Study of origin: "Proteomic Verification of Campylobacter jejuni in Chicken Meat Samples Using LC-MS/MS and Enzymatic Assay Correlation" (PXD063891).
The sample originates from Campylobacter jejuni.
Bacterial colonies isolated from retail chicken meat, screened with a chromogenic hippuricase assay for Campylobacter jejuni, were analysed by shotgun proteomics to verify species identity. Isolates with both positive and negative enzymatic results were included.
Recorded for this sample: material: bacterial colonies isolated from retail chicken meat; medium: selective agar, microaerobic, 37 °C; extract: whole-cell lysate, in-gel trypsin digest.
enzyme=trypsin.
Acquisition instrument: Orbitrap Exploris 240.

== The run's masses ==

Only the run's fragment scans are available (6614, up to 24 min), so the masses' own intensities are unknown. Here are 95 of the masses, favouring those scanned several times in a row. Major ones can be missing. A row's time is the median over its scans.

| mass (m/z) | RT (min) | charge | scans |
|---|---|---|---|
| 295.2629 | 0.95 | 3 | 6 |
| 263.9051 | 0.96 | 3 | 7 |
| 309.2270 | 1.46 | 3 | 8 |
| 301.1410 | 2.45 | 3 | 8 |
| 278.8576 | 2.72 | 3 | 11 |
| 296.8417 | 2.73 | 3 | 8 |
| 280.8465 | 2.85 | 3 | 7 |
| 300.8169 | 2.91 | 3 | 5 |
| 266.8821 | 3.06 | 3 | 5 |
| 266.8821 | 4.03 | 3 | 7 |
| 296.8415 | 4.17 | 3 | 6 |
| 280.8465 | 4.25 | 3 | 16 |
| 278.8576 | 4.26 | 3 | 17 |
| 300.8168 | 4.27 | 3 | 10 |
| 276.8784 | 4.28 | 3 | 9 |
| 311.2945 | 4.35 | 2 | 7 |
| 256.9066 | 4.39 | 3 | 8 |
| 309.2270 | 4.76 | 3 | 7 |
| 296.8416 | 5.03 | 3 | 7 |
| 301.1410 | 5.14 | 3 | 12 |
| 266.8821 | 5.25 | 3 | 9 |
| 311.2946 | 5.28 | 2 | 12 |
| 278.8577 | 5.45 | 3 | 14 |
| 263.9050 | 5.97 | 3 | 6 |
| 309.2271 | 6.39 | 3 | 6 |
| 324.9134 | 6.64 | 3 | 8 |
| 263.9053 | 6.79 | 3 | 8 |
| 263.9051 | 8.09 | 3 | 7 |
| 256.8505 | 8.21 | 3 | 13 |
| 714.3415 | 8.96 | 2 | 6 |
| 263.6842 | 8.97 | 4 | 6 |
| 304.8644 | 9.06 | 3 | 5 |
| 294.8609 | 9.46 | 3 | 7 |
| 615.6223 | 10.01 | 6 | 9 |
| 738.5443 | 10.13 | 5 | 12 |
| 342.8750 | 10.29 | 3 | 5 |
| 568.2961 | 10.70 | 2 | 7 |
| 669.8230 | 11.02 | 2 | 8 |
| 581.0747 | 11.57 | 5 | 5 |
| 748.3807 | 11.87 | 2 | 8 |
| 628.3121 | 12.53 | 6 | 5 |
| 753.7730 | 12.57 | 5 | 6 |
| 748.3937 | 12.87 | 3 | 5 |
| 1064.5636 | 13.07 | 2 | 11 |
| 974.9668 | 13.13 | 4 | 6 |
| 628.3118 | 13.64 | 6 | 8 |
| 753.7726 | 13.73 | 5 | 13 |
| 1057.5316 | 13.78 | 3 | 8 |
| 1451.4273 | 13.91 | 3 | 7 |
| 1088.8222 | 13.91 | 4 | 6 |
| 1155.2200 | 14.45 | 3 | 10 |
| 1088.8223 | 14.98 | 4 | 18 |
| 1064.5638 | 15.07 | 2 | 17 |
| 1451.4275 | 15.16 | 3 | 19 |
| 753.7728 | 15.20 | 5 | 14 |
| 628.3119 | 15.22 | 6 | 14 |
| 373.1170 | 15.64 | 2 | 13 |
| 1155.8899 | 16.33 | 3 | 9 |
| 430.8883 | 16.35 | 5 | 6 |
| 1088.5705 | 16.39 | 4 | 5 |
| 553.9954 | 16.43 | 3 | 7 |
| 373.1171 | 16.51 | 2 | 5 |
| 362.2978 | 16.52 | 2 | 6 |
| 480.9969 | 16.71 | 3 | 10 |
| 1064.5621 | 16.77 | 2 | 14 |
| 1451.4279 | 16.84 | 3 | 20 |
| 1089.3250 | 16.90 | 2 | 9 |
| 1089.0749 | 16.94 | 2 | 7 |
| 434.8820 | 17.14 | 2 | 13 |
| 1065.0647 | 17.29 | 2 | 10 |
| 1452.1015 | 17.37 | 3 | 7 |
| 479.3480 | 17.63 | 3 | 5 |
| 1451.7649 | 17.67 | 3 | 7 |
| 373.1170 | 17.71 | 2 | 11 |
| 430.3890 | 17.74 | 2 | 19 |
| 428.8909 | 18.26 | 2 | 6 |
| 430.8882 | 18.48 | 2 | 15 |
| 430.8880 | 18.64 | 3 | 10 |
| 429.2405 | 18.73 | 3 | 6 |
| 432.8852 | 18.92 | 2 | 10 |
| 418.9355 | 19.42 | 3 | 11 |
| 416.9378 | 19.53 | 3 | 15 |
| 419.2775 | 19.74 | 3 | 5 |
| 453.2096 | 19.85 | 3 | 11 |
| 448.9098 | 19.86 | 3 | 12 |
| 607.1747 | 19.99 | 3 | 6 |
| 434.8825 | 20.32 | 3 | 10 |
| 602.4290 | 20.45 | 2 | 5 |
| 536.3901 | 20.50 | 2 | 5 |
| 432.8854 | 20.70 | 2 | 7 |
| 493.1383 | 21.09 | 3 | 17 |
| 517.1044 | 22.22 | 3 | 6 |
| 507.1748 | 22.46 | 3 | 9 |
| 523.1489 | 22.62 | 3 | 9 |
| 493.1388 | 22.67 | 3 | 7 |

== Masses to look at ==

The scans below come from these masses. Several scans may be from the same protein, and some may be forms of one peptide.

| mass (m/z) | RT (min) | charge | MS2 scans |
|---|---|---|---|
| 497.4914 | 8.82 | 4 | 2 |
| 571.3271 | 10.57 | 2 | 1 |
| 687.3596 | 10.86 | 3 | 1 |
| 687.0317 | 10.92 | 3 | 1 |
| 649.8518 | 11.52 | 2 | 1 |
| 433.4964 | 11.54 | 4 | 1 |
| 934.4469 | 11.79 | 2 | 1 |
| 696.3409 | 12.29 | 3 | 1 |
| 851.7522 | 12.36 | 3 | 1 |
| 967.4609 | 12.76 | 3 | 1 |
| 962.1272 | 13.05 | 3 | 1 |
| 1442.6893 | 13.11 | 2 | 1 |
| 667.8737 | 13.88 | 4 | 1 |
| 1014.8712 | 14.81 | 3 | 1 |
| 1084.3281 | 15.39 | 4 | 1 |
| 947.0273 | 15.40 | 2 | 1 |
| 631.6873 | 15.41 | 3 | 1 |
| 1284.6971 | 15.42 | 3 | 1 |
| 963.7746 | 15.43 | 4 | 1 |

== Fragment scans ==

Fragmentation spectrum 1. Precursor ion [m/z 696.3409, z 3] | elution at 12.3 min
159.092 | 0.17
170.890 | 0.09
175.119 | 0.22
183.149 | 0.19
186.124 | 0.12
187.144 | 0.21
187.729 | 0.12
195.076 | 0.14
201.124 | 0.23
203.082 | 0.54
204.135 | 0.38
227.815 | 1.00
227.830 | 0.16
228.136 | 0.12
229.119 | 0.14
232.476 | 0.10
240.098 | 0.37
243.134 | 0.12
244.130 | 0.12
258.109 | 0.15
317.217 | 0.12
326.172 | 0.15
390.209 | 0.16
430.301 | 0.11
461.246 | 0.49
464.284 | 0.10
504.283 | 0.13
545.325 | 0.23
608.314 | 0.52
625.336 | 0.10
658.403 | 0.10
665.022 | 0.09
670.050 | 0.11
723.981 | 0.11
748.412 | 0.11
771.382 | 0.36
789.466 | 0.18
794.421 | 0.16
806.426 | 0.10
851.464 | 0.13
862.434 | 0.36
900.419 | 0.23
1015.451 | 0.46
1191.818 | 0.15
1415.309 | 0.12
Peaks accounted for: y1 = 175.119 | y3 = 390.209 | y4 = 461.246 | y5 = 608.314 | y6 = 771.382 | y7 = 900.419 | y8 = 1015.451 | b7 = 862.434 | internal LDP = 326.172
Assignment: YKDLNLDPLDEYFAQSR
Confidence in the match: firm

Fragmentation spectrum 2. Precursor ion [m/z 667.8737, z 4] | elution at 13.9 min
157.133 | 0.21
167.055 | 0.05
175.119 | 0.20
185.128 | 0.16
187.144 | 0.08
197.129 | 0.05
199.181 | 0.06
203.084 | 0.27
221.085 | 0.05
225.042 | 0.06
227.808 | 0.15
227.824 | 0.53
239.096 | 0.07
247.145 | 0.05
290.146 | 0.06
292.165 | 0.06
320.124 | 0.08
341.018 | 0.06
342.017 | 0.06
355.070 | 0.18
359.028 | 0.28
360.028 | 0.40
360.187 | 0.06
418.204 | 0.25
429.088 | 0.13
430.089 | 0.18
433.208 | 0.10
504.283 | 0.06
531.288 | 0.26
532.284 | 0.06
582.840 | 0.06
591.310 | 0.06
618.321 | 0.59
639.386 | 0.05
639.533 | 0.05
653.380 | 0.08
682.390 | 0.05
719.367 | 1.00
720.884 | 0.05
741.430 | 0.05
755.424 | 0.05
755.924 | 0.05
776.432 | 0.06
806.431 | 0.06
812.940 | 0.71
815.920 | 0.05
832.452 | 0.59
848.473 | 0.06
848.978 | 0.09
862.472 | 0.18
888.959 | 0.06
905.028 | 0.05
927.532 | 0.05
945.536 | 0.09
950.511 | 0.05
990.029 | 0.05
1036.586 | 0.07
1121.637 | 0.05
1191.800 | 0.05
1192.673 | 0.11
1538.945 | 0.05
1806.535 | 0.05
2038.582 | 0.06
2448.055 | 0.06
Peaks accounted for: y1 = 175.119 | y2 = 290.146 | y3 = 418.204 | y4 = 531.288 | y5 = 618.321 | y6 = 719.367 | y6^2 = 360.187 | y7 = 832.452 | y8 = 945.536 | b2 = 185.128 | b5 = 591.310 | b7 = 776.432 | b9 = 1036.586 | b11 = 1192.673 | b12^2 = 653.380 | b14^2 = 755.424 | b15^2 = 812.940 | b16^2 = 862.472 | y8-H2O = 927.532 | a2 = 157.133 | internal YK = 292.165 | internal GFD = 320.124 | internal LGFD = 433.208 | b14^2 M+1 = 755.924
Assignment: ALYKDGKFIGVLGFDVLLTSLQDR
Confidence in the match: firm

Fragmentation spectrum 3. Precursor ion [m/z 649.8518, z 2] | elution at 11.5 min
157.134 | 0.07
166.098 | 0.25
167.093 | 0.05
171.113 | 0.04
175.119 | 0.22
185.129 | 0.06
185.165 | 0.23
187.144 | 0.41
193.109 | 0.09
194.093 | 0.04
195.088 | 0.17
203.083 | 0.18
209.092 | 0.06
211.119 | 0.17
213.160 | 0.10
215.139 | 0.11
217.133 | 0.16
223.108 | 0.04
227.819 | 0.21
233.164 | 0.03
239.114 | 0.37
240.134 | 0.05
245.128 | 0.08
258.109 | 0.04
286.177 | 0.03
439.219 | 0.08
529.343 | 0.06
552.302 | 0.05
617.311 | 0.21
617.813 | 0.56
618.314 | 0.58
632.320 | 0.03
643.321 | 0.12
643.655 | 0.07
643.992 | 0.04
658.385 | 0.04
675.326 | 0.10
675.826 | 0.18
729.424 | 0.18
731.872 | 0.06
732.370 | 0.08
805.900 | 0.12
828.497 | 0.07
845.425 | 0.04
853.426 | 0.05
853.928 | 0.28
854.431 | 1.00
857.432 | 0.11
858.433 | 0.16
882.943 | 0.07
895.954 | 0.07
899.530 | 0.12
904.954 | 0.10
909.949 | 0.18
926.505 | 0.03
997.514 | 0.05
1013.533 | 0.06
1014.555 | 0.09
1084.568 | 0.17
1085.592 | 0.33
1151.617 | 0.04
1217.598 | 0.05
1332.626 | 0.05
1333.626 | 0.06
Peaks accounted for: y3 = 439.219 | y4 = 552.302 | y7 = 926.505 | y8 = 1013.533 | y9 = 1084.568 | b2 = 215.139 | b3 = 286.177 | a2 = 187.144
Assignment: TLASNFIIYEK
Confidence in the match: tentative

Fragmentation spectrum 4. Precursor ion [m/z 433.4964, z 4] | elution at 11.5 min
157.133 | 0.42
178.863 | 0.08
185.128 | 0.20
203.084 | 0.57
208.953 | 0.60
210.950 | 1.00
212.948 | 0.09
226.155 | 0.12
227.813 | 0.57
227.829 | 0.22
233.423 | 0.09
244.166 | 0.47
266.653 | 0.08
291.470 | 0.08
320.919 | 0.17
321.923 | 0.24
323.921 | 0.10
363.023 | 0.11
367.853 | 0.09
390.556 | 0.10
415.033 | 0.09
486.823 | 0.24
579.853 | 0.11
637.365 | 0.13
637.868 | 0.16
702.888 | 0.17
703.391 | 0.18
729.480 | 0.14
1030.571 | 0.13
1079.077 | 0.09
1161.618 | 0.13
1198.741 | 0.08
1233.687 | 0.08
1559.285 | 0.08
Peaks accounted for: y2 = 244.166 | y8^2 = 486.823 | y10^2 = 579.853 | y11^2 = 637.365 | y12^2 = 702.888 | b2 = 185.128 | y2-H2O = 226.155 | a2 = 157.133 | y11^2 M+1 = 637.868 | y12^2 M+1 = 703.391
Assignment: ALAAMDADFRALLKPK
Confidence in the match: good

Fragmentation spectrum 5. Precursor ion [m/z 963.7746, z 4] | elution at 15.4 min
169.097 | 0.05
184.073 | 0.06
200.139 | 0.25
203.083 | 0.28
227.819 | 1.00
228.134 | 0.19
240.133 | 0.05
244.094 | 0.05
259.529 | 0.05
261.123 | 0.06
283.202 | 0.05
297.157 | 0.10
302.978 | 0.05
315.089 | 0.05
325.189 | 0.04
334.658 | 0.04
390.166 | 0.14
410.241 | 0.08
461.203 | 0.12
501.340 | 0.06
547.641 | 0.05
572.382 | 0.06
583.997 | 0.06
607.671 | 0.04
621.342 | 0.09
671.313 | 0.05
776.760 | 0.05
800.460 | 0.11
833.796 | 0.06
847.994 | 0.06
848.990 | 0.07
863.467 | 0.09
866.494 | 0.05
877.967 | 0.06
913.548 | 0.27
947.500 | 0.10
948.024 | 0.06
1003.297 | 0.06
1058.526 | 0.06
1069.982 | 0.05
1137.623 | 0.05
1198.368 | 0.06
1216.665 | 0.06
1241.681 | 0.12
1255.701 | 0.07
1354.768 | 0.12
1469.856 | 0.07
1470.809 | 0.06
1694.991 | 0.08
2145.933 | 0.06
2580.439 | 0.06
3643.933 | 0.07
Peaks accounted for: y5 = 501.340 | y6 = 572.382 | y8 = 800.460 | y9 = 913.548 | y12 = 1255.701 | y14 = 1470.809 | b2 = 228.134 | b11 = 1241.681 | b11^2 = 621.342 | b12 = 1354.768 | b15 = 1694.991 | b15^2 = 847.994 | b3-H2O = 297.157 | b4-H2O = 410.241 | a2 = 200.139 | internal NLP = 325.189 | internal PYE = 390.166 | internal PYEA = 461.203
Assignment: NISLLNTLEKDILNLPYEALNSQDNIINNAGAILK
Confidence in the match: good

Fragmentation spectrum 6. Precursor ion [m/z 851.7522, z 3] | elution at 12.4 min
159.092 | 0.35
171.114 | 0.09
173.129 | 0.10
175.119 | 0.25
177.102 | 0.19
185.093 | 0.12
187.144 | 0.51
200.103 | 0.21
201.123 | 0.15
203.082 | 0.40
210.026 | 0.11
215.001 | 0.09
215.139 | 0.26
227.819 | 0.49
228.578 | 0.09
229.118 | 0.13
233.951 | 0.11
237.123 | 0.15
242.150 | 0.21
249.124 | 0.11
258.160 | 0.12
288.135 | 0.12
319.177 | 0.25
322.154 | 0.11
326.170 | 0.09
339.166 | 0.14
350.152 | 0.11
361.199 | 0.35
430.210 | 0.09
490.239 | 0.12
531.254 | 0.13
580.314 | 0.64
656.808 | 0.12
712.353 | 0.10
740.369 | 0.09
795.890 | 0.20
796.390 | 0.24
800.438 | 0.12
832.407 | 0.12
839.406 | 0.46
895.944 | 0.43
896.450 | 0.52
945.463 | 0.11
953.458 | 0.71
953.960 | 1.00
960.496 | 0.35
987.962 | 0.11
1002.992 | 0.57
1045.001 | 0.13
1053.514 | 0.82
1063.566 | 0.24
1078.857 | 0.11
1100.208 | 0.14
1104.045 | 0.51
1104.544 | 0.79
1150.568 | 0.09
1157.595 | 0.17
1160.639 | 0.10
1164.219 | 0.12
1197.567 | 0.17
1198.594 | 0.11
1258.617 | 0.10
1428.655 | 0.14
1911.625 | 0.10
Peaks accounted for: y1 = 175.119 | y2 = 361.199 | y3 = 490.239 | y9^2 = 580.314 | y13^2 = 795.890 | y14^2 = 839.406 | y15^2 = 895.944 | y16^2 = 953.458 | y17^2 = 1002.992 | y18^2 = 1053.514 | y19^2 = 1104.045 | b3 = 200.103 | y18-NH3^2 = 1045.001 | y21-NH3^2 = 1197.567 | b5-H2O = 430.210 | b6-H2O = 531.254 | b10-H2O = 945.463 | internal TV-CO = 173.129 | internal TI-CO = 187.144 | internal TV = 201.123 | internal TI = 215.139 | internal DL = 229.118 | internal FT = 249.124 | imm(W) = 159.092 | y13^2 M+1 = 796.390 | y15^2 M+1 = 896.450 | y16^2 M+1 = 953.960 | y19^2 M+1 = 1104.544
Assignment: AAGFTTVDLSGMQDGELRTIEWR
Confidence in the match: tentative
Alternative assignments: AAGFTTVDLSGMQDGELRTLEWR (tentative)
These differ only by I and L, which have the same mass.

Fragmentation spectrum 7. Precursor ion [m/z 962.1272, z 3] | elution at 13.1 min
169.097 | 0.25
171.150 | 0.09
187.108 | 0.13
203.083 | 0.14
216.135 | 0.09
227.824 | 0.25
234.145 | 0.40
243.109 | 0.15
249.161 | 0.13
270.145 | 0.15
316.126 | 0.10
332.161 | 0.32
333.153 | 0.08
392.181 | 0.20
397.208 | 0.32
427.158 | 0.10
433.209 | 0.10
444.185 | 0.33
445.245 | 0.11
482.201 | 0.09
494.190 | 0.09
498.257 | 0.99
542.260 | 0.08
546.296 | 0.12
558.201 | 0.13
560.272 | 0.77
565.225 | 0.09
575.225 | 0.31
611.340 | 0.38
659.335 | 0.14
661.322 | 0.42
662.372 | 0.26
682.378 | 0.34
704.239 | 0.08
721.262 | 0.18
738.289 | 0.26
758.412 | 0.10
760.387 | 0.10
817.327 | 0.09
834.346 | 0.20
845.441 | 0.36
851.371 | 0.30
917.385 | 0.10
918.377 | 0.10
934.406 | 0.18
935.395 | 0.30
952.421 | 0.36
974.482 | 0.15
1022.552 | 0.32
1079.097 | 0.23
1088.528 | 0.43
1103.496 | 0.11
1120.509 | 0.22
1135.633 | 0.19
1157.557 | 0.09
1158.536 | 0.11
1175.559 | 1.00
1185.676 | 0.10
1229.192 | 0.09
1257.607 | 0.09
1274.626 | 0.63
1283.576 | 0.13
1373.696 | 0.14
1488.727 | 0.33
Peaks accounted for: y2 = 234.145 | y3 = 397.208 | y4 = 498.257 | y5 = 611.340 | y6 = 682.378 | y7 = 845.441 | y8 = 974.482 | y9 = 1088.528 | y10 = 1175.559 | y11 = 1274.626 | y12 = 1373.696 | y13 = 1488.727 | b3 = 316.126 | b4 = 444.185 | b5 = 575.225 | b6 = 738.289 | b7 = 851.371 | b8 = 952.421 | b10 = 1120.509 | b11 = 1283.576 | y2-H2O = 216.135 | y10-H2O = 1157.557 | y10-NH3 = 1158.536 | y11-NH3 = 1257.607 | b4-NH3 = 427.158 | b5-NH3 = 558.201 | b6-NH3 = 721.262 | b7-NH3 = 834.346 | b8-H2O = 934.406 | b8-NH3 = 935.395 | internal PA = 169.097 | internal VS = 187.108 | internal NQ = 243.109 | internal TPA = 270.145 | internal PAY = 332.161 | internal YID = 392.181 | internal TPAY = 433.209 | internal PAYI = 445.245 | internal SNEY = 494.190 | internal PAYID = 560.272
Assignment: NSNQMYITPAYIDVVSNEYAITYSK
Confidence in the match: firm

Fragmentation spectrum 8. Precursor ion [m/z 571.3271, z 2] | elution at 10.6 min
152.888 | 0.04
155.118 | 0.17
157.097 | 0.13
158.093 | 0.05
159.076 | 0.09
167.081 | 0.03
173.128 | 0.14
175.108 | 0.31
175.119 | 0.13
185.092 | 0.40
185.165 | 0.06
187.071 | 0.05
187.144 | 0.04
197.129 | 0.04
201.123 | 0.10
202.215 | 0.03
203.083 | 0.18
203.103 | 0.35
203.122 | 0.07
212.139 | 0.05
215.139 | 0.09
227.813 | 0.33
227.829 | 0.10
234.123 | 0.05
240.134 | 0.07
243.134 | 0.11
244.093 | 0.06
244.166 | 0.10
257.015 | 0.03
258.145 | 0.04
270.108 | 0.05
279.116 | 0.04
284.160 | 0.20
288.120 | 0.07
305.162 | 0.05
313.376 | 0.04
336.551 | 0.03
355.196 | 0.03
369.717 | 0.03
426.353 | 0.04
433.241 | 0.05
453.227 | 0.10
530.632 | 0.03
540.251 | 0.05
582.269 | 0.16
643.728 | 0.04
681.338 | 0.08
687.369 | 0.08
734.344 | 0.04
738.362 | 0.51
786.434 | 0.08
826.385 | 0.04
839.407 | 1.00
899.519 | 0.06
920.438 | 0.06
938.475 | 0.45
Peaks accounted for: y2 = 244.166 | y6 = 687.369 | y7 = 786.434 | y8 = 899.519 | b2 = 243.134 | b6-NH3 = 681.338 | a2 = 215.139
Assignment: ELLVNESLPK
Confidence in the match: good

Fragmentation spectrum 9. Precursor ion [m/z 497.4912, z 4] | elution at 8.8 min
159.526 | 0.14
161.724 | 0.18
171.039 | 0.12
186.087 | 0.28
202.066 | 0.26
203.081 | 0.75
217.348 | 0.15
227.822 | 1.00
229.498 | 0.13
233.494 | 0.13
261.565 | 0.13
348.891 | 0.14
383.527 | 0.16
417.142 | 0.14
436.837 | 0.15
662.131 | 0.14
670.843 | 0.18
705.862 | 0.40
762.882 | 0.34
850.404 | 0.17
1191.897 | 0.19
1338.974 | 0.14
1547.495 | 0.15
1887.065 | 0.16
Peaks accounted for: y11^2 = 705.862 | y12^2 = 762.882 | b2 = 186.087
Assignment: ANNYNATTREWYKEAR
Confidence in the match: tentative

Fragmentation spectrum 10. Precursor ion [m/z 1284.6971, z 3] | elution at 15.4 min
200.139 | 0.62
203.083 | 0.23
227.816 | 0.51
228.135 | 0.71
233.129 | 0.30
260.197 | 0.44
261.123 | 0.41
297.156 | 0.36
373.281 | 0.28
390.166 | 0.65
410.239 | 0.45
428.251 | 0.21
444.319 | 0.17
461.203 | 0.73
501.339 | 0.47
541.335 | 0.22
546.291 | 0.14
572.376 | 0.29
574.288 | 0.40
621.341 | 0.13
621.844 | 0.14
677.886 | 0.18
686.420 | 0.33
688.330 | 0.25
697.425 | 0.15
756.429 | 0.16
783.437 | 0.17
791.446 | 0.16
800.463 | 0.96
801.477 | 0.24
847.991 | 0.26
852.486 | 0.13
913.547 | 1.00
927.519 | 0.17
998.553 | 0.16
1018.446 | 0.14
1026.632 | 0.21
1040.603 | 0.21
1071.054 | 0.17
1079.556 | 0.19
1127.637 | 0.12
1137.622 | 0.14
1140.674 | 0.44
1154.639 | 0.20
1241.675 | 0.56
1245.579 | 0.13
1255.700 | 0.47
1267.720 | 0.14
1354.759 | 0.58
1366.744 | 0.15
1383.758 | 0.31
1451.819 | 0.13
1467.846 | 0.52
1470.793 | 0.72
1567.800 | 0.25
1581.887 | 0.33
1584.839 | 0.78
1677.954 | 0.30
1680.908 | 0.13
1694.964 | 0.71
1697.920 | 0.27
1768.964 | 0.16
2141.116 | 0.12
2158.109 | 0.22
The same neutral mass as scan 5, at another charge and at about the same time. Shared peaks include that scan's b15, b15^2, y5, y6, y8, y9, y12 and y14.
Peaks accounted for: y2 = 260.197 | y3 = 373.281 | y4 = 444.319 | y5 = 501.339 | y6 = 572.376 | y7 = 686.420 | y8 = 800.463 | y9 = 913.547 | y10 = 1026.632 | y11 = 1140.674 | y12 = 1255.700 | y13 = 1383.758 | y14 = 1470.793 | y15 = 1584.839 | y16 = 1697.920 | y17 = 1768.964 | y20 = 2158.109 | y20^2 = 1079.556 | b2 = 228.135 | b4 = 428.251 | b5 = 541.335 | b7 = 756.429 | b9 = 998.553 | b11 = 1241.675 | b11^2 = 621.341 | b12 = 1354.759 | b12^2 = 677.886 | b13 = 1467.846 | b14 = 1581.887 | b14^2 = 791.446 | b15 = 1694.964 | b15^2 = 847.991 | y8-NH3 = 783.437 | y13-NH3 = 1366.744 | y15-NH3 = 1567.800 | y16-NH3 = 1680.908 | y20-NH3^2 = 1071.054 | b3-H2O = 297.156 | b4-H2O = 410.239 | b8-NH3 = 852.486 | b15-NH3 = 1677.954 | a2 = 200.139 | internal PY-CO = 233.129 | internal PY = 261.123 | internal PYE = 390.166 | internal PYEA = 461.203 | internal PYEAL = 574.288 | internal PYEALN = 688.330 | b11^2 M+1 = 621.844
Assignment: NISLLNTLEKDILNLPYEALNSQDNIINNAGAILK
Confidence in the match: firm

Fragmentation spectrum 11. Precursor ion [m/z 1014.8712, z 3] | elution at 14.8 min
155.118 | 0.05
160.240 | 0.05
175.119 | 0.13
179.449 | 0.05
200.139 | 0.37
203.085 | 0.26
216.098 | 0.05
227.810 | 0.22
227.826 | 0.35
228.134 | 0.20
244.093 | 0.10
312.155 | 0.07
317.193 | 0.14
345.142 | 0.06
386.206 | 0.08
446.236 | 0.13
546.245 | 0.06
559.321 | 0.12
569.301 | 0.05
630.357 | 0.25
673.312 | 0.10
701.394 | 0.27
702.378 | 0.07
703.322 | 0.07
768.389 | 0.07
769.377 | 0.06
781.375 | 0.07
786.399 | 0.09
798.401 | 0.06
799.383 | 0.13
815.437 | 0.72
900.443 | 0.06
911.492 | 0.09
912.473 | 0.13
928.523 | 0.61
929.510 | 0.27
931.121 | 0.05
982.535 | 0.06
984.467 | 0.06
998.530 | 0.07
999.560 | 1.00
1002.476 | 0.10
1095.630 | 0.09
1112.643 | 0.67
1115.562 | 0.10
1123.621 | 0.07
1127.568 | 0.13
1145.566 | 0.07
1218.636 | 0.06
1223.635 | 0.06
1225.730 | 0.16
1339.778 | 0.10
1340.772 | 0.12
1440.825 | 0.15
Peaks accounted for: y1 = 175.119 | y3 = 317.193 | y4 = 446.236 | y5 = 559.321 | y6 = 630.357 | y7 = 701.394 | y8 = 815.437 | y9 = 928.523 | y10 = 999.560 | y11 = 1112.643 | y12 = 1225.730 | y13 = 1339.778 | y14 = 1440.825 | b2 = 228.134 | b4 = 386.206 | b7 = 703.322 | b11 = 1145.566 | y10-NH3 = 982.535 | b8-H2O = 798.401 | b8-NH3 = 799.383 | b9-H2O = 911.492 | b9-NH3 = 912.473 | b11-H2O = 1127.568 | a2 = 200.139 | internal TN = 216.098 | internal DQ = 244.093 | internal TDQ = 345.142 | y13 M+1 = 1340.772
Assignment: NIGTSTELISEITDQTNLLALNAAIEAAR
Confidence in the match: firm

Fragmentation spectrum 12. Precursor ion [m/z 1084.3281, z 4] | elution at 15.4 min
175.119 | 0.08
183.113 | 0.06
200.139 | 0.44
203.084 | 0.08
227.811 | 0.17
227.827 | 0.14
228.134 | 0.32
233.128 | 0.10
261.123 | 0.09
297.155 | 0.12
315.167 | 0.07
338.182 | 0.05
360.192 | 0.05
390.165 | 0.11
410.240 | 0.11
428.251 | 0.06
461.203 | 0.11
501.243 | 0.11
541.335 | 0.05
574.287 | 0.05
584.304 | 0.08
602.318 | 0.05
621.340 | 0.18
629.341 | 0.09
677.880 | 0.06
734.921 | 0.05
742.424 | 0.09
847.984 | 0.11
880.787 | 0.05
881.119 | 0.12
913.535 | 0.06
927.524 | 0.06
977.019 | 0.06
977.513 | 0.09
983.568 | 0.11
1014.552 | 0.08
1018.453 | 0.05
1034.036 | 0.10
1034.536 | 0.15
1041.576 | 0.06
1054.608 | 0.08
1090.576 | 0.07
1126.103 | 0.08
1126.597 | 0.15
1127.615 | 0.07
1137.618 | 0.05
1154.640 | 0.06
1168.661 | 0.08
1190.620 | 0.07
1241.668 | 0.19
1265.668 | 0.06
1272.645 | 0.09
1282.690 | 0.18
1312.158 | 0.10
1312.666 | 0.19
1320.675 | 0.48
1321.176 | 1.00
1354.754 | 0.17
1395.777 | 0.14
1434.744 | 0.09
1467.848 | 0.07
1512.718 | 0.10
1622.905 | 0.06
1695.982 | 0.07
Against scan 10, the neutral mass is about 482.21 Da heavier. The peaks in common include that scan's b4, b5, b11, b11^2, b12, b12^2, b13 and b15^2. Moved by the same mass: scan 10's y2 to 742.424 (y5 here), y5 to 983.568 (y8 here), y6 to 1054.608 (y9 here), y8 to 1282.690 (y11 here), y9 to 1395.777 (y12 here).
Peaks accounted for: y1 = 175.119 | y2 = 338.182 | y3 = 501.243 | y4 = 629.341 | y5 = 742.424 | y8 = 983.568 | y9 = 1054.608 | y11 = 1282.690 | y12 = 1395.777 | y14 = 1622.905 | y17^2 = 977.019 | y18^2 = 1034.036 | y19^2 = 1090.576 | y20^2 = 1126.103 | y21^2 = 1190.620 | y23^2 = 1320.675 | y23^3 = 880.787 | b2 = 228.134 | b3 = 315.167 | b4 = 428.251 | b5 = 541.335 | b11 = 1241.668 | b11^2 = 621.340 | b12 = 1354.754 | b12^2 = 677.880 | b13 = 1467.848 | b15^2 = 847.984 | y11-NH3 = 1265.668 | y23-NH3^2 = 1312.158 | b3-H2O = 297.155 | b4-H2O = 410.240 | a2 = 200.139 | internal PY-CO = 233.128 | internal PY = 261.123 | internal PYE = 390.165 | internal PYEA = 461.203 | internal PYEAL = 574.287 | y23^3 M+1 = 881.119 | y17^2 M+1 = 977.513 | y18^2 M+1 = 1034.536 | y20^2 M+1 = 1126.597 | y23-NH3^2 M+1 = 1312.666 | y23^2 M+1 = 1321.176
Assignment: NISLLNTLEKDILNLPYEALNSQDNIINNAGAILKYYR
Confidence in the match: firm

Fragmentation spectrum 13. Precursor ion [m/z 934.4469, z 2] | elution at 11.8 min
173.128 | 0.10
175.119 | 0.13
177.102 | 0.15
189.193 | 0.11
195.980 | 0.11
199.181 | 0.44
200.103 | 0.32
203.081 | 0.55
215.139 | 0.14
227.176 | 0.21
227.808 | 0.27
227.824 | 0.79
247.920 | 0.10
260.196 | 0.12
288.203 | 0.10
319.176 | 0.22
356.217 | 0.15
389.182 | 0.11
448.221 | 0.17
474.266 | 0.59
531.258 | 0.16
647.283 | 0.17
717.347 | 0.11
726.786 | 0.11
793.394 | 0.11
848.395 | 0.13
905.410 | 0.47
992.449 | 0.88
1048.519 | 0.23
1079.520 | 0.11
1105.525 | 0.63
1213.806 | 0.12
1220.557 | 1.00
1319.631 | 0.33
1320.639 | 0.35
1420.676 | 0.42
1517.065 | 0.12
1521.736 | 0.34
Peaks accounted for: y1 = 175.119 | y2 = 288.203 | y4 = 474.266 | y6 = 717.347 | y7 = 848.395 | y8 = 905.410 | y9 = 992.449 | y10 = 1105.525 | y11 = 1220.557 | y12 = 1319.631 | y13 = 1420.676 | y14 = 1521.736 | b3 = 200.103 | b5 = 448.221 | b6-H2O = 531.258 | y12 M+1 = 1320.639
Assignment: AAGFTTVDLSGMQDGELR
Confidence in the match: firm

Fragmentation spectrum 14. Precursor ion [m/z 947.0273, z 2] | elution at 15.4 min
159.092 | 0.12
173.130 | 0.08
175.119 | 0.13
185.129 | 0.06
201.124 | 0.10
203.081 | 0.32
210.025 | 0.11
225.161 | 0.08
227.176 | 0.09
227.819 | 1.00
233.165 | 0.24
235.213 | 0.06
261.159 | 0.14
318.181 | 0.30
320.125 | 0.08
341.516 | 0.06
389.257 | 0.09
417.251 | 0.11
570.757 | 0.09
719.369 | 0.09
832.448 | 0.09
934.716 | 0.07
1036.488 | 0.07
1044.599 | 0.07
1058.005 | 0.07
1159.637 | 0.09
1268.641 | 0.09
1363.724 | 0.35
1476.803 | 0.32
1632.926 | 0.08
Compared with scan 2, this peptide measures about 775.43 Da lighter. Recurring here: scan 2's y1, y6 and y7. Shifted by that mass: scan 2's b9 to 261.159 (b2 here), b11 to 417.251 (b4 here).
Peaks accounted for: y1 = 175.119 | y6 = 719.369 | y7 = 832.448 | y9 = 1044.599 | y10 = 1159.637 | y12 = 1363.724 | y13 = 1476.803 | b2 = 261.159 | b3 = 318.181 | b4 = 417.251 | a2 = 233.165 | a4 = 389.257 | internal SL-CO = 173.130 | internal SL = 201.124 | internal LL = 227.176 | internal GFD = 320.125
Assignment: FIGVLGFDVLLTSLQDR
Confidence in the match: firm

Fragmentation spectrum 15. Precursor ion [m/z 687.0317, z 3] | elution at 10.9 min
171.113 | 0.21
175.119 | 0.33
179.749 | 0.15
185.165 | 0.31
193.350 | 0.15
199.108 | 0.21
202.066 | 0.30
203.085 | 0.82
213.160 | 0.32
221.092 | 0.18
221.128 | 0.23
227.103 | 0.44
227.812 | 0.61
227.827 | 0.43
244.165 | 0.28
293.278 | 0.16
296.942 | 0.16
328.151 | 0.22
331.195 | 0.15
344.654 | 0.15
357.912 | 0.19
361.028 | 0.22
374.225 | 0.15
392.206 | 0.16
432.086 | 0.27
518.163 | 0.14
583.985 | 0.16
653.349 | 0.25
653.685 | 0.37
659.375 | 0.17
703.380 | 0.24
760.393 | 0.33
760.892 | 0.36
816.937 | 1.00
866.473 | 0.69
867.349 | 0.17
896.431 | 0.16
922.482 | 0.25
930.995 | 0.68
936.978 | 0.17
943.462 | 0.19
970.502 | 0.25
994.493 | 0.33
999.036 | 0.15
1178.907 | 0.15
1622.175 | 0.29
Peaks accounted for: y1 = 175.119 | y5 = 659.375 | y11^2 = 703.380 | y12^2 = 760.393 | y13^2 = 816.937 | y14^2 = 866.473 | y15^2 = 930.995 | y16^3 = 653.349 | b2 = 199.108 | b3 = 328.151 | y15-NH3^2 = 922.482 | a2 = 171.113 | y16^3 M+1 = 653.685 | y12^2 M+1 = 760.892
Assignment: TPEVLNQYVAREEIIER
Confidence in the match: good

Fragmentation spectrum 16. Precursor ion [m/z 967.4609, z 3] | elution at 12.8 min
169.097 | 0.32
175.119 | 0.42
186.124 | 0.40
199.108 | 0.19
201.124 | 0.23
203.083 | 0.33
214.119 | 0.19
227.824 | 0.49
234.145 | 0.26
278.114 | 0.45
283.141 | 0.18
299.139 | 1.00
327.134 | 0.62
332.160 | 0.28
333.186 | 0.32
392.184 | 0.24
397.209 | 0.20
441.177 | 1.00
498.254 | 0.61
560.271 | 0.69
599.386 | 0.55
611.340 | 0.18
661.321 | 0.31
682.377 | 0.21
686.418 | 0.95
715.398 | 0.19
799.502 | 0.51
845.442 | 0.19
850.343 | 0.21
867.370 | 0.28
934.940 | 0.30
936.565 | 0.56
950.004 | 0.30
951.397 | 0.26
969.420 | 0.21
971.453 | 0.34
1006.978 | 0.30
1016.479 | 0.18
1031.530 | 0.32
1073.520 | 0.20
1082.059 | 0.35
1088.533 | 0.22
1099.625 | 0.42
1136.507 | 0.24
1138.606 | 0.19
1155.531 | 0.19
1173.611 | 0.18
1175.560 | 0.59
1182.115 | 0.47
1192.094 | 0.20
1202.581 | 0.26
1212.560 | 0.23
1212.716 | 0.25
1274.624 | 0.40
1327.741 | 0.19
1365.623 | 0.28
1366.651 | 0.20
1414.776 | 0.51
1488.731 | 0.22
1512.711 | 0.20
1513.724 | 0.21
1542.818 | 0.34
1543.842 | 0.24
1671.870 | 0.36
Against scan 7, this peptide measures about 16.00 Da heavier. The peaks in common include scan 7's y4, y5, y6, y7, y9, y10, y11 and y13. Shifted by that mass: that scan's b7 to 867.370, b10 to 1136.507.
Peaks accounted for: y2 = 234.145 | y3 = 397.209 | y3^2 = 199.108 | y4 = 498.254 | y5 = 611.340 | y6 = 682.377 | y7 = 845.442 | y9 = 1088.533 | y10 = 1175.560 | y11 = 1274.624 | y13 = 1488.731 | b7 = 867.370 | b10 = 1136.507 | b7-NH3 = 850.343 | b8-NH3 = 951.397
Assignment: NSNQM[Oxidation]YITPAYIDVVSNEYAITYSK
Confidence in the match: firm

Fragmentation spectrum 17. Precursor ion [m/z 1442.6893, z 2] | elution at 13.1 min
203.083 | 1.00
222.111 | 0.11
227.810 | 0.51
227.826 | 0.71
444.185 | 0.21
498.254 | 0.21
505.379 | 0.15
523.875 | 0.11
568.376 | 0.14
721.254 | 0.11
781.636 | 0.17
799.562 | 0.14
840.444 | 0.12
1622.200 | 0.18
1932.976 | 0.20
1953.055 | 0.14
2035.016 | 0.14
Peaks accounted for: y4 = 498.254 | y17 = 1932.976 | b4 = 444.185 | b6-NH3 = 721.254
Assignment: NSNQMYITPAYIDVVSNEYAITYSK
Confidence in the match: tentative

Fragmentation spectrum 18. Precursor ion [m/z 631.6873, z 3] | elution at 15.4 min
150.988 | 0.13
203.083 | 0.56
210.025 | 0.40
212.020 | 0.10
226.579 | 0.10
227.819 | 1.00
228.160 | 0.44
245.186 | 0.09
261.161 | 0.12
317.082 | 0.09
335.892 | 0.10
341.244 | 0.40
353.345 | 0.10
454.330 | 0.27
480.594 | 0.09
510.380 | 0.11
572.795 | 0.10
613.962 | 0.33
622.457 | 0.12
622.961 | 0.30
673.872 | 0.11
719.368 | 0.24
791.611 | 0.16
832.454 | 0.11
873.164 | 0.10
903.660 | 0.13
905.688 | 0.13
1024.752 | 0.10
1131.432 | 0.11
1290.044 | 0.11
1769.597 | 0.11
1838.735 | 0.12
The same neutral mass as scan 14, in a different charge state and at about the same time. The peaks in common include that scan's b2, y6 and y7.
Peaks accounted for: y6 = 719.368 | y7 = 832.454 | b2 = 261.161
Assignment: FIGVLGFDVLLTSLQDR
Confidence in the match: tentative

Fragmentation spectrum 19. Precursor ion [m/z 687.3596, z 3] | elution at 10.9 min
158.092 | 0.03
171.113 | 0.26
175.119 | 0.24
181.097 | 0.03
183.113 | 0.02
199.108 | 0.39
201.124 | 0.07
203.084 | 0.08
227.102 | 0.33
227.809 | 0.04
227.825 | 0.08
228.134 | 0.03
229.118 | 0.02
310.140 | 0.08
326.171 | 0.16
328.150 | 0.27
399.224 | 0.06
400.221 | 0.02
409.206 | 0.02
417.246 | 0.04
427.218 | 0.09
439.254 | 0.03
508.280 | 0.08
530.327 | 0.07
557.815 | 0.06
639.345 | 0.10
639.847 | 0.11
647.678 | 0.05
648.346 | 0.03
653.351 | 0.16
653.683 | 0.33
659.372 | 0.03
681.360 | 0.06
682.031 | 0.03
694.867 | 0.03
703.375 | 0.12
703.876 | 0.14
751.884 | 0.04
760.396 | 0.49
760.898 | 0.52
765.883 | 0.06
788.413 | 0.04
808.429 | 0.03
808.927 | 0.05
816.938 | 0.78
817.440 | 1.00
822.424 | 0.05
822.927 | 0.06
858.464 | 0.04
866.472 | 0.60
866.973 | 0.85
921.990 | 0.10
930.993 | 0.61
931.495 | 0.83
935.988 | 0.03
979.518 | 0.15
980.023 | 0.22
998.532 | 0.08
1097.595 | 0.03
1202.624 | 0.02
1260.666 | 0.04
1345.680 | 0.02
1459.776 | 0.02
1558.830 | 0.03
Compared with scan 15, the neutral mass is about 0.98 Da heavier. The peaks in common include that scan's b2, b3, y1, y5 and y11^2. Moved by the same mass, divided by the ion's charge: that scan's y13^2 to 817.440, y14^2 to 866.973, y15^2 to 931.495.
Peaks accounted for: y1 = 175.119 | y3 = 417.246 | y4 = 530.327 | y5 = 659.372 | y6 = 788.413 | y8^2 = 508.280 | y9^2 = 557.815 | y10^2 = 639.345 | y11^2 = 703.375 | y13^2 = 817.440 | y14^2 = 866.973 | y15^2 = 931.495 | y16^2 = 980.023 | b2 = 199.108 | b3 = 328.150 | b4 = 427.218 | b13^2 = 765.883 | b14^2 = 822.424 | y1-NH3 = 158.092 | y3-NH3 = 400.221 | y8-NH3 = 998.532 | y9-NH3 = 1097.595 | y10-NH3 = 1260.666 | y11-NH3^2 = 694.867 | y12-H2O^2 = 751.884 | y13-H2O^2 = 808.429 | b2-H2O = 181.097 | b3-H2O = 310.140 | b4-H2O = 409.206 | a2 = 171.113 | a4 = 399.224 | precursor-H2O^3 = 681.360 | internal EV-CO = 201.124 | internal PE = 227.102 | internal EV = 229.118 | internal PEV = 326.171 | internal PEVL = 439.254 | y10^2 M+1 = 639.847 | y11^2 M+1 = 703.876 | y13-H2O^2 M+1 = 808.927 | b14^2 M+1 = 822.927
Assignment: TPEVLN[Deamidated]QYVAREEIIER
Confidence in the match: tentative
Alternative assignments: TPEVLNQYVAREEIIER as its M+1 isotope (tentative)

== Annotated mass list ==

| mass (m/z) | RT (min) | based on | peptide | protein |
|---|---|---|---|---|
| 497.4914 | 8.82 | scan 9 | ANNYNATTREWYKEAR (uncertain) | Methyl-accepting chemotaxis protein (A0A625JZ33), if the peptide is right |
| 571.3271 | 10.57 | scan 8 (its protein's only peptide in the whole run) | ELLVNESLPK | Fibronectin type III domain-containing protein (A0A6C7UR03) (rests on one peptide) |
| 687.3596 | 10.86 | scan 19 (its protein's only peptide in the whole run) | TPEVLN[Deamidated]QYVAREEIIER (modification uncertain) | Uncharacterized protein (A0AAW5EGJ4) (rests on one peptide) |
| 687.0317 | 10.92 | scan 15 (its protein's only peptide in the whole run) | TPEVLNQYVAREEIIER | Uncharacterized protein (A0AAW5EGJ4) (rests on one peptide) |
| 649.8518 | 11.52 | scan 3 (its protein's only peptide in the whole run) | TLASNFIIYEK (only a guess) | glyA, if the peptide is right (rests on one peptide) |
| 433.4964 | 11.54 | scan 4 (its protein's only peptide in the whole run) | ALAAMDADFRALLKPK | rpsI (rests on one peptide) |
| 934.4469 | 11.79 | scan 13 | AAGFTTVDLSGMQDGELR | petA |
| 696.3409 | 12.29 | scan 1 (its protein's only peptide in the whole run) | YKDLNLDPLDEYFAQSR | 5-methyltetrahydropteroyltriglutamate--homocysteine S-methyltransferase (A0AAW5EJW2) (rests on one peptide) |
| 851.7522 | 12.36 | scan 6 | AAGFTTVDLSGMQDGELRTIEWR (I or L uncertain) | petA |
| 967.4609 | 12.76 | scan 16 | NSNQM[Oxidation]YITPAYIDVVSNEYAITYSK | Methyl-accepting chemotaxis protein (A0A625JZ33) |
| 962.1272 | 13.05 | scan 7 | NSNQMYITPAYIDVVSNEYAITYSK | Methyl-accepting chemotaxis protein (A0A625JZ33) |
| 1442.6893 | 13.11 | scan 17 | NSNQMYITPAYIDVVSNEYAITYSK (uncertain) | Methyl-accepting chemotaxis protein (A0A625JZ33), if the peptide is right |
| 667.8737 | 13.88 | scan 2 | ALYKDGKFIGVLGFDVLLTSLQDR | Methyl-accepting chemotaxis protein (A0A625JZ33) |
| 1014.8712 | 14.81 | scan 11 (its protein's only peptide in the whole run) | NIGTSTELISEITDQTNLLALNAAIEAAR | Methyl-accepting chemotaxis protein (A0A6F9MUD6) (rests on one peptide) |
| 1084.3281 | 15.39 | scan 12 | NISLLNTLEKDILNLPYEALNSQDNIINNAGAILKYYR | Methyl-accepting chemotaxis protein (A0A625JZ33) |
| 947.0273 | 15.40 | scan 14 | FIGVLGFDVLLTSLQDR | Methyl-accepting chemotaxis protein (A0A625JZ33) |
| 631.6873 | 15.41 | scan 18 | FIGVLGFDVLLTSLQDR (uncertain) | Methyl-accepting chemotaxis protein (A0A625JZ33), if the peptide is right |
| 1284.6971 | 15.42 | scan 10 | NISLLNTLEKDILNLPYEALNSQDNIINNAGAILK | Methyl-accepting chemotaxis protein (A0A625JZ33) |
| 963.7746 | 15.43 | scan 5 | NISLLNTLEKDILNLPYEALNSQDNIINNAGAILK | Methyl-accepting chemotaxis protein (A0A625JZ33) |

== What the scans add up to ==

- Scans 2, 5, 7, 10, 12, 14 and 16: 5 peptides of Methyl-accepting chemotaxis protein (F8985_09145, A0A625JZ33). These scans cover residues 61-98 and 151-199 of its 258 residues. Scans 9, 17 and 18 may belong here too.
- Scans 6 and 13: 2 peptides of Ubiquinol-cytochrome c reductase iron-sulfur subunit (petA, A0A5T0PZS8). These scans cover residues 42-64 of its 167 residues.